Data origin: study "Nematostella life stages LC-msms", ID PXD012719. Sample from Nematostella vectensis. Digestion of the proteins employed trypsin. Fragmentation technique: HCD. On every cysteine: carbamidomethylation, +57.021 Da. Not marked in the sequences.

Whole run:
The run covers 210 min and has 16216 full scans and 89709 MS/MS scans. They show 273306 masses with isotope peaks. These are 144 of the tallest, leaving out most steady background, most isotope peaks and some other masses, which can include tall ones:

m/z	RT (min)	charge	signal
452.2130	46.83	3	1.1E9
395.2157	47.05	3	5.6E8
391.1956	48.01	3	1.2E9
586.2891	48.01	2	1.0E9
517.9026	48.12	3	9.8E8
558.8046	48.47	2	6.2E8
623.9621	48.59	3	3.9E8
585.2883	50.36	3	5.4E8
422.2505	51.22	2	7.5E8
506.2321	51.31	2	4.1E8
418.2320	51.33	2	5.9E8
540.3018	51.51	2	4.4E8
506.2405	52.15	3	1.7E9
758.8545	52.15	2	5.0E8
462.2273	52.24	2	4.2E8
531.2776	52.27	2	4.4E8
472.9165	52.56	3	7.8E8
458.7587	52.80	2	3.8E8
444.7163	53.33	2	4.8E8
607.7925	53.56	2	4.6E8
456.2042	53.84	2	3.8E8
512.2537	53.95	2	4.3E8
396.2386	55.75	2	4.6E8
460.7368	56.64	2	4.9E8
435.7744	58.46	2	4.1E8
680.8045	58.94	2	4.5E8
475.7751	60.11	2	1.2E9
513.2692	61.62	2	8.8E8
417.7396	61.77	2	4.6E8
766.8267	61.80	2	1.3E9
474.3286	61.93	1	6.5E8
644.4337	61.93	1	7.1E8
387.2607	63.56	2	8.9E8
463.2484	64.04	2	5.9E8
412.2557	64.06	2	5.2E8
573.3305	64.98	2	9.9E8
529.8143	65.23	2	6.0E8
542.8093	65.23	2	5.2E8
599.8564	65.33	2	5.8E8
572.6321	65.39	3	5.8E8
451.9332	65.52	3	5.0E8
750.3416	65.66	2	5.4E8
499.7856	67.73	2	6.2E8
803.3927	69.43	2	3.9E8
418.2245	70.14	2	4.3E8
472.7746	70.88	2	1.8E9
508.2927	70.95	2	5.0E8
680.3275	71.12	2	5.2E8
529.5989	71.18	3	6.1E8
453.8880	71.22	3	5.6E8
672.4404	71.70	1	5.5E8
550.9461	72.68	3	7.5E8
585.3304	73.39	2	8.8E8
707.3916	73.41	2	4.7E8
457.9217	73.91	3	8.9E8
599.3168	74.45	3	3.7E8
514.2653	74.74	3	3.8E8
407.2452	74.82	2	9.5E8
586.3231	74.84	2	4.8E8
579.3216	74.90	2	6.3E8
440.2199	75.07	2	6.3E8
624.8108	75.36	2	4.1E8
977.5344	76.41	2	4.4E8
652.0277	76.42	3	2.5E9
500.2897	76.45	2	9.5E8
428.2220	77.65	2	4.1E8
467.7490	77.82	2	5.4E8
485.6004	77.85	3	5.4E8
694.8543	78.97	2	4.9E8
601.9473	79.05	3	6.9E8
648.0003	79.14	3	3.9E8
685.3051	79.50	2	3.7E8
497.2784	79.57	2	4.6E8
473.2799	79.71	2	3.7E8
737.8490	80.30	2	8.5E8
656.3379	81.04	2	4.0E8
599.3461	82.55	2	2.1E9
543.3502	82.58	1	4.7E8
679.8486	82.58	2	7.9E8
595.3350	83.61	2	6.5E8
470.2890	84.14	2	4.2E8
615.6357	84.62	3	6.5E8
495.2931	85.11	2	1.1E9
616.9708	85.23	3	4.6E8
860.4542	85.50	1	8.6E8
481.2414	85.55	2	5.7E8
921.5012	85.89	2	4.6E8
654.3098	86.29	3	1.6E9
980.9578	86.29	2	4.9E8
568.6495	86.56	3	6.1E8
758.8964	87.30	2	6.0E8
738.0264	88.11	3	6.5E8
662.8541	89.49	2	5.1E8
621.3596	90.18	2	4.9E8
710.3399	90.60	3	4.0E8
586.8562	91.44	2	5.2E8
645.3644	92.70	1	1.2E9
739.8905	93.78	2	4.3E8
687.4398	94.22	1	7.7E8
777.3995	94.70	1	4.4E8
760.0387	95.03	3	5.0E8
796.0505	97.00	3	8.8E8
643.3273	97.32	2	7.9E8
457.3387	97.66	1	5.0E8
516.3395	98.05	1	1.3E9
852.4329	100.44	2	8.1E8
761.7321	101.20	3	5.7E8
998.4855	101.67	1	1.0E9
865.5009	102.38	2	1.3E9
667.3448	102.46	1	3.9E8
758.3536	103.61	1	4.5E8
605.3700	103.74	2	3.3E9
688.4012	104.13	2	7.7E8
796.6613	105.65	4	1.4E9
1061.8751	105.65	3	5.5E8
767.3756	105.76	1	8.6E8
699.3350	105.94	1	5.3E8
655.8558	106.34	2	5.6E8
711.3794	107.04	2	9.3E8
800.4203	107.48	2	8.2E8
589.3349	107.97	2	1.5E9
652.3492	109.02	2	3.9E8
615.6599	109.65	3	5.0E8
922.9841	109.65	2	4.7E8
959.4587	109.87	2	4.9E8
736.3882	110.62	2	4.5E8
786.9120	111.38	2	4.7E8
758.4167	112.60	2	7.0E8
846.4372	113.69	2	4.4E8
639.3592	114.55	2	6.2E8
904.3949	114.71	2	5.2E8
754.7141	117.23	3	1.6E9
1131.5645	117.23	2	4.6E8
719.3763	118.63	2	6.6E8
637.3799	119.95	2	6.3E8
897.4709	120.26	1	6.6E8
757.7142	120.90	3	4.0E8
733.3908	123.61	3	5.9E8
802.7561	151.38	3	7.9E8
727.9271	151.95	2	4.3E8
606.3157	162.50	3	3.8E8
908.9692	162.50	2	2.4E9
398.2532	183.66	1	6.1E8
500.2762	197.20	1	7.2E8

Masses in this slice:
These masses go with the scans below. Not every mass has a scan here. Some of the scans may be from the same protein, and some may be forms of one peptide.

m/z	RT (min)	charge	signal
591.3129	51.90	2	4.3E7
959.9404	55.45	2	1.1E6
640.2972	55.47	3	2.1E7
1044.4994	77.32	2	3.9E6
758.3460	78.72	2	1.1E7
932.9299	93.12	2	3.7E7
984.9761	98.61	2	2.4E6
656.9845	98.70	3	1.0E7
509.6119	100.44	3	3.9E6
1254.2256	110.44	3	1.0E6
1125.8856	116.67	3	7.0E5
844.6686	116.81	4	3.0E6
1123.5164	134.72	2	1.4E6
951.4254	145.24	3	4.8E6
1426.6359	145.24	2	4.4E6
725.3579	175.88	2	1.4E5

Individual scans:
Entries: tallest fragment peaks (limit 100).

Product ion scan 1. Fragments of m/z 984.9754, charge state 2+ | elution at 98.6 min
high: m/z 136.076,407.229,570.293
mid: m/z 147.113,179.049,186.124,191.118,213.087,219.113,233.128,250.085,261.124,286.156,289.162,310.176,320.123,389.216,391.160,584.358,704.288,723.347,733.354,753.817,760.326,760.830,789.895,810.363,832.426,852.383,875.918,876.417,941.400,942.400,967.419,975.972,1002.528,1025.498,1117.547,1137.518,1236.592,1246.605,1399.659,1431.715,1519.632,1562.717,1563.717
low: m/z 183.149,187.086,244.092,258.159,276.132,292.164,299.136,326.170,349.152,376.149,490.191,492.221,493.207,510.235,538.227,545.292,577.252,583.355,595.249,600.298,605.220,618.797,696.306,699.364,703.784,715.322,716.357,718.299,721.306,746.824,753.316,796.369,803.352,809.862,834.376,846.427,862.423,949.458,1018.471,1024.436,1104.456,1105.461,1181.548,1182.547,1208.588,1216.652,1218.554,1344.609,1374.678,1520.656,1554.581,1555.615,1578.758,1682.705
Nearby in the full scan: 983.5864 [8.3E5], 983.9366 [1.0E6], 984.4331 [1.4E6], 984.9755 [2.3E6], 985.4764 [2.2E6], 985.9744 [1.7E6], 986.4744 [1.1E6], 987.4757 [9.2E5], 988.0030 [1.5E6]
Identified fragments:
ion	m/z
y1 +K	147.113
y2 +Y	310.176
y3 +P	407.229
y4 +Y	570.293
y5 +Y	733.354
y6 +V	832.426
y8 +GL	1002.528
y9 +D	1117.547
y10 +E	1246.605
y11 +K	1374.678
y12 +G	1431.715
y12(2+)	716.357
y13(2+) +F	789.895
y15(2+) +GD	875.918
y16(2+) +F	949.458
b2 +AF	219.113
b3 +G	276.132
b4 +D	391.160
b5 +F	538.227
b6 +G	595.249
b7 +K	723.347
b8 +E	852.383
b9 +D	967.419
b10 +G	1024.436
b11 +L	1137.518
b12 +V	1236.592
b12(2+)	618.797
b13 +Y	1399.659
b14 +Y	1562.717
y2-H2O	292.164
y3-H2O	389.216
b8-H2O	834.376
a2	191.118
a5	510.235
a12	1208.588
parent-H2O(2+)	975.972
int(GK)	186.124
int(YP-CO)	233.128
int(YP)	261.124
int(FGD)	320.123
immonium Y	136.076
y15(2+) isotope	876.417
b14 isotope	1563.717
Candidates, best first:
- AFGDFGKEDGLVYYPYK (prob. 99%)
Protein: Uncharacterized protein (NEMVEDRAFT_v1g245614, A7SJ78)

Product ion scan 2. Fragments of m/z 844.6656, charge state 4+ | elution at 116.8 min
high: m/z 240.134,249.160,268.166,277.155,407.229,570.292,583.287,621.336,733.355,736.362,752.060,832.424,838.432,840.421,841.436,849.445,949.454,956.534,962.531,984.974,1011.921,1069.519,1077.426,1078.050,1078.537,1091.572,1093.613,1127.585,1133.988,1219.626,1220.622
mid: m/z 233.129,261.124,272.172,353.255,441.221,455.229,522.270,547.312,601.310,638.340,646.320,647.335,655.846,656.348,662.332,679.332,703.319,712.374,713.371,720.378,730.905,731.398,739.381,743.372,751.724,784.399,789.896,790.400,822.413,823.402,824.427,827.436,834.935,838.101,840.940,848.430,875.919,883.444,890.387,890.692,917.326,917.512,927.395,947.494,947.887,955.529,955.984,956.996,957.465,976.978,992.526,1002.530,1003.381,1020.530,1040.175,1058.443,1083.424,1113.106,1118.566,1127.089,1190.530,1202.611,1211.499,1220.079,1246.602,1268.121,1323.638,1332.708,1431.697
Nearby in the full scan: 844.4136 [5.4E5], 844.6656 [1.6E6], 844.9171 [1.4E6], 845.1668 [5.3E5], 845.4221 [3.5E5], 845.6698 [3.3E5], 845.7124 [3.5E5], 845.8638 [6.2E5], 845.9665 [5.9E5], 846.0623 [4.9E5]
Identified fragments:
ion	m/z
y3 +PYK	407.229
y4 +Y	570.292
y5 +Y	733.355
y6 +V	832.424
y8 +GL	1002.530
y10 +ED	1246.602
y12 +GK	1431.697
y13(2+) +F	789.896
y15(2+) +GD	875.919
y16(2+) +F	949.454
y17(2+) +A	984.974
y22(2+)	1268.121
b6	712.374
b7 +Q	840.421
b11	1220.622
b13(2+) +WA	739.381
y11-NH3(2+)	679.332
y23-NH3(2+)	1323.638
b2-H2O	240.134
b7-H2O	822.413
b7-NH3	823.402
b11-H2O	1202.611
int(PPPY)	455.229
int(PPPYQ)	583.287
b6 isotope	713.371
y13(2+) isotope	790.400
Candidates, best first:
- EKPPPYQPPSVWAFGDFGKEDGLVYYPYK at M+1 (prob. 99%)
Protein: Uncharacterized protein (NEMVEDRAFT_v1g245614, A7SJ78)

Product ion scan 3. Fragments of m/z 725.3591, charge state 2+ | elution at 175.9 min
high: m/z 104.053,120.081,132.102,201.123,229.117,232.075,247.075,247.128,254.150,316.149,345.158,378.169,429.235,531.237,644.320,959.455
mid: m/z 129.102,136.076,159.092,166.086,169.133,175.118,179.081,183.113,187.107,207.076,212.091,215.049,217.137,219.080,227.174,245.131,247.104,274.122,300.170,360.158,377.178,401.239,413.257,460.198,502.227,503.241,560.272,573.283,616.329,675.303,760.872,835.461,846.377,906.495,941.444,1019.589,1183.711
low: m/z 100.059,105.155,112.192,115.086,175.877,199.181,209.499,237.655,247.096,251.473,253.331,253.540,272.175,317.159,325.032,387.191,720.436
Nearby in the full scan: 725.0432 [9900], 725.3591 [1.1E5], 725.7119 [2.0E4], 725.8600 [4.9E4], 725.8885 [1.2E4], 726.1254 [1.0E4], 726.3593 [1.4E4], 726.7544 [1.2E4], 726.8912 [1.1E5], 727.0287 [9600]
Identified fragments: no assignments
Candidates, best first: not identified

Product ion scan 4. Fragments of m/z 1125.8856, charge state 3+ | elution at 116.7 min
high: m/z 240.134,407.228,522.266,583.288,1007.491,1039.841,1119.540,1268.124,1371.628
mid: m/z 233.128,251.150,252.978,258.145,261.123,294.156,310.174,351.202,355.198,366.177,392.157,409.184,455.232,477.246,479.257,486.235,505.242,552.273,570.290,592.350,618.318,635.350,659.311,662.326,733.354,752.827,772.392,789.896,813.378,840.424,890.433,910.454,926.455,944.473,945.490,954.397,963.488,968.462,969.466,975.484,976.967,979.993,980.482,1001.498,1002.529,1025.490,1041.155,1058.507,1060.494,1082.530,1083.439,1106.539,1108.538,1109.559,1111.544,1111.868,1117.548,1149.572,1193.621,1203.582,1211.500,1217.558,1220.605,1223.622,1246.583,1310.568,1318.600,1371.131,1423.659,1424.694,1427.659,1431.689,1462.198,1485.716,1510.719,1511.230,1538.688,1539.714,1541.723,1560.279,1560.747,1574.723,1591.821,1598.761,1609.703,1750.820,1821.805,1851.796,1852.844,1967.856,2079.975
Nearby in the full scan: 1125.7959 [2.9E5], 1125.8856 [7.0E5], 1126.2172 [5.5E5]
Identified fragments:
ion	m/z
y2 +YK	310.174
y3 +P	407.228
y4 +Y	570.290
y5 +Y	733.354
y7 +LV	945.490
y8 +G	1002.529
y9 +D	1117.548
y10 +E	1246.583
y12 +GK	1431.689
y13(2+) +F	789.896
y15 +GD	1750.820
y22(2+)	1268.124
y25(2+) +PYQ	1462.198
y26(2+) +P	1510.719
y26(3+)	1007.491
y27(3+) +P	1039.841
y28(3+) +K	1082.530
b2 +EK	258.145
b3 +P	355.198
b7	840.424
y13-H2O	1560.747
b2-H2O	240.134
b10-H2O(2+)	552.273
b11-NH3	1203.582
b16-NH3(2+)	890.433
parent-H2O(3+)	1119.540
int(PPYQ)	486.235
int(PPPYQ)	583.288
y26(2+) isotope	1511.230
Candidates, best first:
- EKPPPYQPPSVWAFGDFGKEDGLVYYPYK at M+1 (prob. 99%)
Protein: Uncharacterized protein (NEMVEDRAFT_v1g245614, A7SJ78)

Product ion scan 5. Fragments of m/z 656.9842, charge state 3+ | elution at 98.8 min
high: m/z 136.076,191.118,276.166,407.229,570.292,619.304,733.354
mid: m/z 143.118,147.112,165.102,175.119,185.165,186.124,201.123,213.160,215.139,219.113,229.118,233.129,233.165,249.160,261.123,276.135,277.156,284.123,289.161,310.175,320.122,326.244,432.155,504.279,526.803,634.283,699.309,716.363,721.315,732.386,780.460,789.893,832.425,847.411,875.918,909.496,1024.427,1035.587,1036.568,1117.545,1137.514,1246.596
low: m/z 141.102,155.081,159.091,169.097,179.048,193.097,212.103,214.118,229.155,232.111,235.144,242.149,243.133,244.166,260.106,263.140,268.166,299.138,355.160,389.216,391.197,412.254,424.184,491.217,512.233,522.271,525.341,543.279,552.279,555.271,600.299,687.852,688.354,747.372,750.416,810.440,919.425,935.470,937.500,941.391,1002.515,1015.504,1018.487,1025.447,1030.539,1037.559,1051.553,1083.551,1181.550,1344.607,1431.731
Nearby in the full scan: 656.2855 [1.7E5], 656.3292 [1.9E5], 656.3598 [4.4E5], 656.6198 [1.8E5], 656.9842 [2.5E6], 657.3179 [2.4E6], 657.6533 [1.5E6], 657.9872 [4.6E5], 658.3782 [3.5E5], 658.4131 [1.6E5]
Same neutral mass as scan 1, at another charge and at about the same time. The peaks in common include that scan's y6, y8, y9, y10, y12, y12(2+), y13(2+) and y15(2+).
Identified fragments:
ion	m/z
y1 +K	147.112
y2 +Y	310.175
y3 +P	407.229
y4 +Y	570.292
y5 +Y	733.354
y6 +V	832.425
y8 +GL	1002.515
y9 +D	1117.545
y10 +E	1246.596
y11(2+) +K	687.852
y12 +G	1431.731
y12(2+)	716.363
y13(2+) +F	789.893
y14(2+) +D	847.411
y15(2+) +G	875.918
b2 +AF	219.113
b3 +G	276.135
b10	1024.427
b11 +L	1137.514
y3-H2O	389.216
y4-H2O	552.279
a2	191.118
int(LV-CO)	185.165
int(GK)	186.124
int(LV)	213.160
int(YP-CO)	233.129
int(VY-CO)	235.144
int(YP)	261.123
int(VY)	263.140
int(FGD)	320.122
int(YYP)	424.184
immonium Y	136.076
y11(2+) isotope	688.354
Candidates, best first:
- AFGDFGKEDGLVYYPYK (prob. 99%)
Protein: Uncharacterized protein (NEMVEDRAFT_v1g245614, A7SJ78)

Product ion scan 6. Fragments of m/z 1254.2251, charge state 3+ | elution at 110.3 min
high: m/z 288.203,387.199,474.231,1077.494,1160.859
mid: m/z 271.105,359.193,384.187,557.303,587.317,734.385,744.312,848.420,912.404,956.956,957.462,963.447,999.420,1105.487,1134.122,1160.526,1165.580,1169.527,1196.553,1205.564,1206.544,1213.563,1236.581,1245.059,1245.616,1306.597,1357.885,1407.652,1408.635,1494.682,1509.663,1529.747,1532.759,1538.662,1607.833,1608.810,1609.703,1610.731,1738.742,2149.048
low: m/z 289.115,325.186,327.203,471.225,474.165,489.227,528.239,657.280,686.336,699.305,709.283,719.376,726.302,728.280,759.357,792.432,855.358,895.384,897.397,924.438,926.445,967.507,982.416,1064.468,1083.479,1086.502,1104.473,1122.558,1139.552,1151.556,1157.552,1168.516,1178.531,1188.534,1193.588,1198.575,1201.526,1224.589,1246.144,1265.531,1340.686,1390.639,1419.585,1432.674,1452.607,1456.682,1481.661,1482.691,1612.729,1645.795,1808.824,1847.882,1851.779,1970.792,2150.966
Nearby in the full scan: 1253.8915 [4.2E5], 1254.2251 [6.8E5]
Identified fragments:
ion	m/z
y3 +PDR	387.199
y4 +S	474.231
y5 +L	587.317
y6 +F	734.385
y7 +N	848.420
y8 +D	963.447
y9 +N	1077.494
y10 +Q	1205.564
y11 +T	1306.597
y12 +T	1407.652
y13 +S	1494.682
y14 +D	1609.703
y15 +E	1738.742
b7	657.280
b8 +S	744.312
b10 +PA	912.404
b11 +S	999.420
b13 +TI	1213.563
b15 +EN	1456.682
y10-NH3	1188.534
y12-NH3	1390.639
b8-H2O	726.302
b10-NH3	895.384
b11-NH3	982.416
b12-NH3	1083.479
b13-NH3	1196.553
int(NSS-H2O)	271.105
int(NSS)	289.115
Candidates, best first:
- LAADNGDSPASTIENNSSYLEDSTTQNDNFLSPDR at M+2 (prob. 90%)
Protein: cGMP-dependent protein kinase interacting domain-containing protein (NEMVEDRAFT_v1g241439, A7RXW0)

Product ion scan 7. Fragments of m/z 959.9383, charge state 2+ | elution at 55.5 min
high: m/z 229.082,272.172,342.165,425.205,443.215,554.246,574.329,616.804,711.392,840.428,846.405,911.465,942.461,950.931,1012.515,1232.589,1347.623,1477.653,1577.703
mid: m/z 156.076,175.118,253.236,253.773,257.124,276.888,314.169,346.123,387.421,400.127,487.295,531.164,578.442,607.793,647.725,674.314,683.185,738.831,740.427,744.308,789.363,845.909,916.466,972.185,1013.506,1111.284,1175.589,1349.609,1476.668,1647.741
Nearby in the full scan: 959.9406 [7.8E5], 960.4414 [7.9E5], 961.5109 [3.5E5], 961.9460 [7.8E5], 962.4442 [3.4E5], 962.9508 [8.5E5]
Identified fragments:
ion	m/z
y1 +R	175.118
y2 +P	272.172
y4 +SK	487.295
y5 +S	574.329
y6 +H	711.392
y7 +E	840.428
y8 +A	911.465
y9 +T	1012.515
y10 +Y	1175.589
y11 +G	1232.589
y11(2+)	616.804
y12 +D	1347.623
y12(2+)	674.314
y13 +E	1476.668
y13(2+)	738.831
y14 +T	1577.703
y14(2+)	789.363
y15(2+) +L	845.909
b2 +[+42.0106]-AD	229.082
b3 +L	342.165
b4 +T	443.215
b7 +EDG	744.308
b15	1647.741
y11-H2O(2+)	607.793
b4-H2O	425.205
b5-H2O	554.246
a3	314.169
parent-H2O(2+)	950.931
int(TED)	346.123
Candidates, best first:
- [+42.0106]-ADLTEDGYTAEHSSKPR (prob. 99%)
Protein: cGMP-dependent protein kinase interacting domain-containing protein (NEMVEDRAFT_v1g241439, A7RXW0)

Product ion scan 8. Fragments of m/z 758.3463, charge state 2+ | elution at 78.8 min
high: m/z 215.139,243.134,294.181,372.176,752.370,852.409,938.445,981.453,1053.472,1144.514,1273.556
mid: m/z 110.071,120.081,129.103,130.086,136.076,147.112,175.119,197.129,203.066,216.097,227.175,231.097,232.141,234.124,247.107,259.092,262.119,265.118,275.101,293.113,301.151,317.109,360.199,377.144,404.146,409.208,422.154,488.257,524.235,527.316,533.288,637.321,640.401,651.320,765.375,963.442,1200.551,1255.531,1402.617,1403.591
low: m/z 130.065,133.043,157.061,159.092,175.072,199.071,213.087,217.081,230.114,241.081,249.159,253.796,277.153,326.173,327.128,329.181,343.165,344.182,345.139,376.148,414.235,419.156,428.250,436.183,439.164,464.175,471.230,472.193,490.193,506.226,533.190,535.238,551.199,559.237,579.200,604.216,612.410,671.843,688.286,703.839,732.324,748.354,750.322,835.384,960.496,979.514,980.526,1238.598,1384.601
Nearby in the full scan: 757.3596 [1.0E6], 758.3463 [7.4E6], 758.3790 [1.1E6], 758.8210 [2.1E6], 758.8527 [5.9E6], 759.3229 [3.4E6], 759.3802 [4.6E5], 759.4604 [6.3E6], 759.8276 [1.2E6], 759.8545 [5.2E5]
Identified fragments:
ion	m/z
y1 +K	147.112
y2 +F	294.181
y3 +D	409.208
y4 +D	524.235
y5 +I	637.321
y6 +Q	765.375
y7 +S	852.409
y8 +E	981.453
y9 +Y	1144.514
y10 +E	1273.556
b2 +IE	243.134
b3 +E	372.176
b4 +Y	535.238
y1-H2O	129.103
y1-NH3	130.086
y2-NH3	277.153
y4-H2O	506.226
y6-NH3	748.354
y7-NH3	835.384
y8-H2O	963.442
a2	215.139
a3	344.182
int(ES-H2O)	199.071
int(SQ)	216.097
int(ES)	217.081
int(EE-CO)	231.097
int(EE-H2O)	241.081
int(EE)	259.092
int(EY-CO)	265.118
int(EY-H2O)	275.101
int(EY)	293.113
int(ESQ-H2O)	327.128
int(SQI)	329.181
int(ESQ)	345.139
int(EEY-H2O)	404.146
int(EEY)	422.154
int(EEYE)	551.199
immonium F	120.081
immonium Y	136.076
Candidates, best first:
- IEEYESQIDDFK (prob. 99%)
Protein: cGMP-dependent protein kinase interacting domain-containing protein (NEMVEDRAFT_v1g241439, A7RXW0)

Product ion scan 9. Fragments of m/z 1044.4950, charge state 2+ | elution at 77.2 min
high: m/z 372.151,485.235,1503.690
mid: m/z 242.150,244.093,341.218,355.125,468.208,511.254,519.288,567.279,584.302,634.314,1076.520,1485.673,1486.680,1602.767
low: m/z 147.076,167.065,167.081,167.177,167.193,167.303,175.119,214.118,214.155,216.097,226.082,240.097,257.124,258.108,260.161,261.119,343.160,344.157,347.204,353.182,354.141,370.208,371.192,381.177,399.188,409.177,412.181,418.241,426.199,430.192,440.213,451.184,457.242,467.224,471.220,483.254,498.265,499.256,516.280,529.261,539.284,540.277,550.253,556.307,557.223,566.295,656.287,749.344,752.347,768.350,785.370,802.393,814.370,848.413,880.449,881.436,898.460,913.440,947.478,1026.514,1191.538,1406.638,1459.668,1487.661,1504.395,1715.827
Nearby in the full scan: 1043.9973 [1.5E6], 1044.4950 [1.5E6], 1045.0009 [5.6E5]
Identified fragments:
ion	m/z
y1 +R	175.119
y3 +TA	347.204
y4 +A	418.241
y5 +T	519.288
y6 +D	634.314
y7 +D	749.344
y8 +V	848.413
y9 +V	947.478
y10 +E	1076.520
y11 +D	1191.538
y13 +TN	1406.638
y14 +P	1503.690
y14(2+)	752.347
y15 +V	1602.767
b2 +NE	244.093
b3 +Q	372.151
b4 +L	485.235
b5 +V	584.302
y14-H2O	1485.673
b2-H2O	226.082
b3-H2O	354.141
b3-NH3	355.125
b4-H2O	467.224
b4-NH3	468.208
b5-H2O	566.295
b5-NH3	567.279
a2	216.097
a3	344.157
a4	457.242
a5	556.307
int(QL-CO)	214.155
int(EQ-H2O)	240.097
int(QL)	242.150
int(EQ)	258.108
int(QLV)	341.218
int(EQL-H2O)	353.182
int(EQL)	371.192
int(PTNDE)	557.223
int(PTNDEV)	656.287
y14-H2O isotope	1486.680
Candidates, best first:
- NEQLVPTNDEVVDDTATAR at M+1 (prob. 99%)
Protein: cGMP-dependent protein kinase interacting domain-containing protein (NEMVEDRAFT_v1g241439, A7RXW0)

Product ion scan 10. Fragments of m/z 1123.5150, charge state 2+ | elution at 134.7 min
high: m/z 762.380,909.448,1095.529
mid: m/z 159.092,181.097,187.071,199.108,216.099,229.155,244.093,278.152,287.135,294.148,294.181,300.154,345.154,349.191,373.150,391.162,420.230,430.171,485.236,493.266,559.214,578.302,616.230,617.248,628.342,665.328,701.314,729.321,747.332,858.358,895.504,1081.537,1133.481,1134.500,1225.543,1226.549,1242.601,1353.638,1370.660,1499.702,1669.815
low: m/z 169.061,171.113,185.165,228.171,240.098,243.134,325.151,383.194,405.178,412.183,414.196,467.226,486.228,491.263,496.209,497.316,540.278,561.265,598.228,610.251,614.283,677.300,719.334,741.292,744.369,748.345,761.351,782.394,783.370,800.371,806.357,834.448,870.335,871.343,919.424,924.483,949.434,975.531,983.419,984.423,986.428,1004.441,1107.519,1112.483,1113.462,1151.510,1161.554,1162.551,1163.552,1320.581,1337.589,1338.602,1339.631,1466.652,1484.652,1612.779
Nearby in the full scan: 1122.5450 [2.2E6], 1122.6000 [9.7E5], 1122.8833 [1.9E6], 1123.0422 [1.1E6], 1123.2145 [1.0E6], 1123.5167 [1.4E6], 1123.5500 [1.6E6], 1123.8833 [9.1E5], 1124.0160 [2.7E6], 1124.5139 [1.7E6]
Identified fragments:
ion	m/z
y2 +MK	278.152
y3 +A	349.191
y4 +A	420.230
y5 +A	491.263
y6 +S	578.302
y7 +S	665.328
y8 +P	762.380
y9 +F	909.448
y10 +W	1095.529
y11 +F	1242.601
y12 +Q	1370.660
y13 +E	1499.702
y14 +L	1612.779
y15 +G	1669.815
b2 +EG	187.071
b3 +G	244.093
b4 +F	391.162
b8	747.332
b10 +EQ	1004.441
b11 +F	1151.510
b12 +W	1337.589
b13 +F	1484.652
y6-NH3	561.265
y8-H2O	744.369
y12-NH3	1353.638
y17-H2O(2+)	919.424
b2-H2O	169.061
b4-H2O	373.150
b5-H2O	430.171
b6-H2O	559.214
b7-H2O	616.230
b8-H2O	729.321
b9-H2O	858.358
b10-H2O	986.428
b11-H2O	1133.481
b13-H2O	1466.652
a3	216.099
a8	719.334
int(GL)	171.113
int(LE)	243.134
int(EGL)	300.154
int(EQF)	405.178
int(PSSAA)	414.196
int(PSSAAA)	485.236
immonium W	159.092
b12 isotope	1338.602
Candidates, best first:
- EGGFGEGLEQFWFPSSAAAMK (prob. 99%)
Protein: Uncharacterized protein (NEMVEDRAFT_v1g245614, A7SJ78)

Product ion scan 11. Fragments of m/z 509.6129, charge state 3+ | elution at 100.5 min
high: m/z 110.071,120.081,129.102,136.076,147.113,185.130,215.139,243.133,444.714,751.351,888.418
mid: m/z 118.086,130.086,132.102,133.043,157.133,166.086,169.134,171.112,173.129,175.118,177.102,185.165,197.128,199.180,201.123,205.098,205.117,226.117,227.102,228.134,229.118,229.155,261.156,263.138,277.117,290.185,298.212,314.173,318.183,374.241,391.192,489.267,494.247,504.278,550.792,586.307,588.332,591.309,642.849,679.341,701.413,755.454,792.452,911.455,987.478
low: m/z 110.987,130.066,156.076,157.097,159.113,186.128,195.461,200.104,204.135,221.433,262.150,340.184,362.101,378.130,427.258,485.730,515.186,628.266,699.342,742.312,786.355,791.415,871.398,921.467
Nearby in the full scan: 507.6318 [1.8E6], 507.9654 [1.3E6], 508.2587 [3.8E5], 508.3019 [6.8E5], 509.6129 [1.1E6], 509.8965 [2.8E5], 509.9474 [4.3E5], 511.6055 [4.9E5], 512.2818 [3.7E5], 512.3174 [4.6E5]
Identified fragments:
ion	m/z
y1 +K	147.113
y2 +N	261.156
y3 +L	374.241
y4 +D	489.267
y7 +HFD	888.418
y7(2+)	444.714
y8 +V	987.478
y8(2+)	494.247
y9(2+) +L	550.792
y10(2+) +A	586.307
y11(2+) +I	642.849
b2 +LE	243.133
b4 +IA	427.258
y1-H2O	129.102
y1-NH3	130.086
y7-NH3	871.398
y8-NH3(2+)	485.730
a2	215.139
int(IA-CO)	157.133
int(IA)	185.130
int(DL-CO)	201.123
int(LN)	228.134
int(DL)	229.118
int(IAL)	298.212
int(EIA)	314.173
int(FDD)	378.130
int(HFDD)	515.186
immonium H	110.071
immonium F	120.081
Candidates, best first:
- LEIALVHFDDLNK (prob. 99%)
Protein: Uncharacterized protein (NEMVEDRAFT_v1g245614, A7SJ78)

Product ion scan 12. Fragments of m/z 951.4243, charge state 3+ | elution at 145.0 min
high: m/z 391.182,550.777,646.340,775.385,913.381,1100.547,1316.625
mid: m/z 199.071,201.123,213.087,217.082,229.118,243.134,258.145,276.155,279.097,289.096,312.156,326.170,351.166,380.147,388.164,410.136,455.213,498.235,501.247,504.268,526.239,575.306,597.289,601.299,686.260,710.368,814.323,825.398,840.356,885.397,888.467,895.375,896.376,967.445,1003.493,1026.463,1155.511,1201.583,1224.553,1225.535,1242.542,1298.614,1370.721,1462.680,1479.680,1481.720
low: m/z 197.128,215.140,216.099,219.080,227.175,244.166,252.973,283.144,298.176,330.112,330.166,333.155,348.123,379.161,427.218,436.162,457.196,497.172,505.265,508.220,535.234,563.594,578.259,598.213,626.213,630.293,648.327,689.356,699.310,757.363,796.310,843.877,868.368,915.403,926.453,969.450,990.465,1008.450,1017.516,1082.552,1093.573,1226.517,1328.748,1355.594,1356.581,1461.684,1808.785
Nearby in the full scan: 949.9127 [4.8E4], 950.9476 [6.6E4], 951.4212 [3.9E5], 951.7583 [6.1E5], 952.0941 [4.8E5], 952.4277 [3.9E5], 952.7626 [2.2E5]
Identified fragments:
ion	m/z
y2 +EK	276.155
y3 +D	391.182
y4 +I	504.268
y5 +A	575.306
y6 +A	646.340
y7 +E	775.385
y8 +I	888.467
y9 +D	1003.493
y10 +P	1100.547
y10(2+)	550.777
y11 +T	1201.583
y11(2+)	601.299
y12 +D	1316.625
y13 +Y	1479.680
b3 +AGS	216.099
b4 +Y	379.161
b6 +FC	686.260
b7 +Q	814.323
b8 +V	913.381
b9 +I	1026.463
b10 +E	1155.511
b11 +S	1242.542
y2-H2O	258.145
y7-H2O	757.363
y10-H2O	1082.552
y12-H2O	1298.614
y13-H2O	1461.684
y13-NH3	1462.680
y16-H2O	1808.785
b5-H2O	508.220
b7-H2O	796.310
b8-H2O	895.375
b9-H2O	1008.450
b11-H2O	1224.553
b11-NH3	1225.535
b12-H2O	1355.594
a4	351.166
a8	885.397
int(ES-H2O)	199.071
int(DI-CO)	201.123
int(PD)	213.087
int(IE-CO)	215.140
int(ES)	217.082
int(SM)	219.080
int(DI)	229.118
int(IE)	243.134
int(YD)	279.097
int(CQ)	289.096
int(IES-H2O)	312.156
int(PDI)	326.170
int(ESM-H2O)	330.112
int(IES)	330.166
int(ESM)	348.123
int(YDT)	380.147
int(CQV)	388.164
int(MYD)	410.136
int(TPDI)	427.218
int(FCQ)	436.162
int(PDIE)	455.213
int(SMYD)	497.172
int(CQVI)	501.247
int(FCQV)	535.234
int(PDIEAA)	597.289
b8-H2O isotope	896.376
Candidates, best first:
- AGSYFCQVIESMYDTPDIEAAIDEK (prob. 99%)
Protein: Uncharacterized protein (NEMVEDRAFT_v1g245614, A7SJ78)

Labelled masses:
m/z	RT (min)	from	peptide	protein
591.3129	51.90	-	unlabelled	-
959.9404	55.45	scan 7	[+42.0106]-ADLTEDGYTAEHSSKPR	cGMP-dependent protein kinase interacting domain-containing protein (A7RXW0)
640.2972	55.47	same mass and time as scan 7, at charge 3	[+42.0106]-ADLTEDGYTAEHSSKPR	cGMP-dependent protein kinase interacting domain-containing protein (A7RXW0)
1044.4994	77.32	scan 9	NEQLVPTNDEVVDDTATAR at M+1	cGMP-dependent protein kinase interacting domain-containing protein (A7RXW0)
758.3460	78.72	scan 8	IEEYESQIDDFK	cGMP-dependent protein kinase interacting domain-containing protein (A7RXW0)
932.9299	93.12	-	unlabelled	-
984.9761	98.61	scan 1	AFGDFGKEDGLVYYPYK	Uncharacterized protein (A7SJ78)
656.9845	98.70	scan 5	AFGDFGKEDGLVYYPYK	Uncharacterized protein (A7SJ78)
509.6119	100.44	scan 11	LEIALVHFDDLNK	Uncharacterized protein (A7SJ78)
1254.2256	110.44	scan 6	LAADNGDSPASTIENNSSYLEDSTTQNDNFLSPDR at M+2	cGMP-dependent protein kinase interacting domain-containing protein (A7RXW0)
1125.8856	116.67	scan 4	EKPPPYQPPSVWAFGDFGKEDGLVYYPYK at M+1	Uncharacterized protein (A7SJ78)
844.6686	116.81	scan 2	EKPPPYQPPSVWAFGDFGKEDGLVYYPYK at M+1	Uncharacterized protein (A7SJ78)
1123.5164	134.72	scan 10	EGGFGEGLEQFWFPSSAAAMK	Uncharacterized protein (A7SJ78)
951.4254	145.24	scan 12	AGSYFCQVIESMYDTPDIEAAIDEK	Uncharacterized protein (A7SJ78)
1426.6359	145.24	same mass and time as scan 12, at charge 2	AGSYFCQVIESMYDTPDIEAAIDEK	Uncharacterized protein (A7SJ78)
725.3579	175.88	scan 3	unlabelled	-

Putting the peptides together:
- Scans 1, 2, 4, 5, 10, 11 and 12: 5 peptides of Uncharacterized protein (NEMVEDRAFT_v1g245614, A7SJ78). These scans cover residues 118-155, 198-226 and 445-465 of its 485 residues.
- Scans 6, 7, 8 and 9: 4 peptides of cGMP-dependent protein kinase interacting domain-containing protein (NEMVEDRAFT_v1g241439, A7RXW0). These scans cover residues 2-18, 33-67, 166-184 and 212-223 of its 263 residues.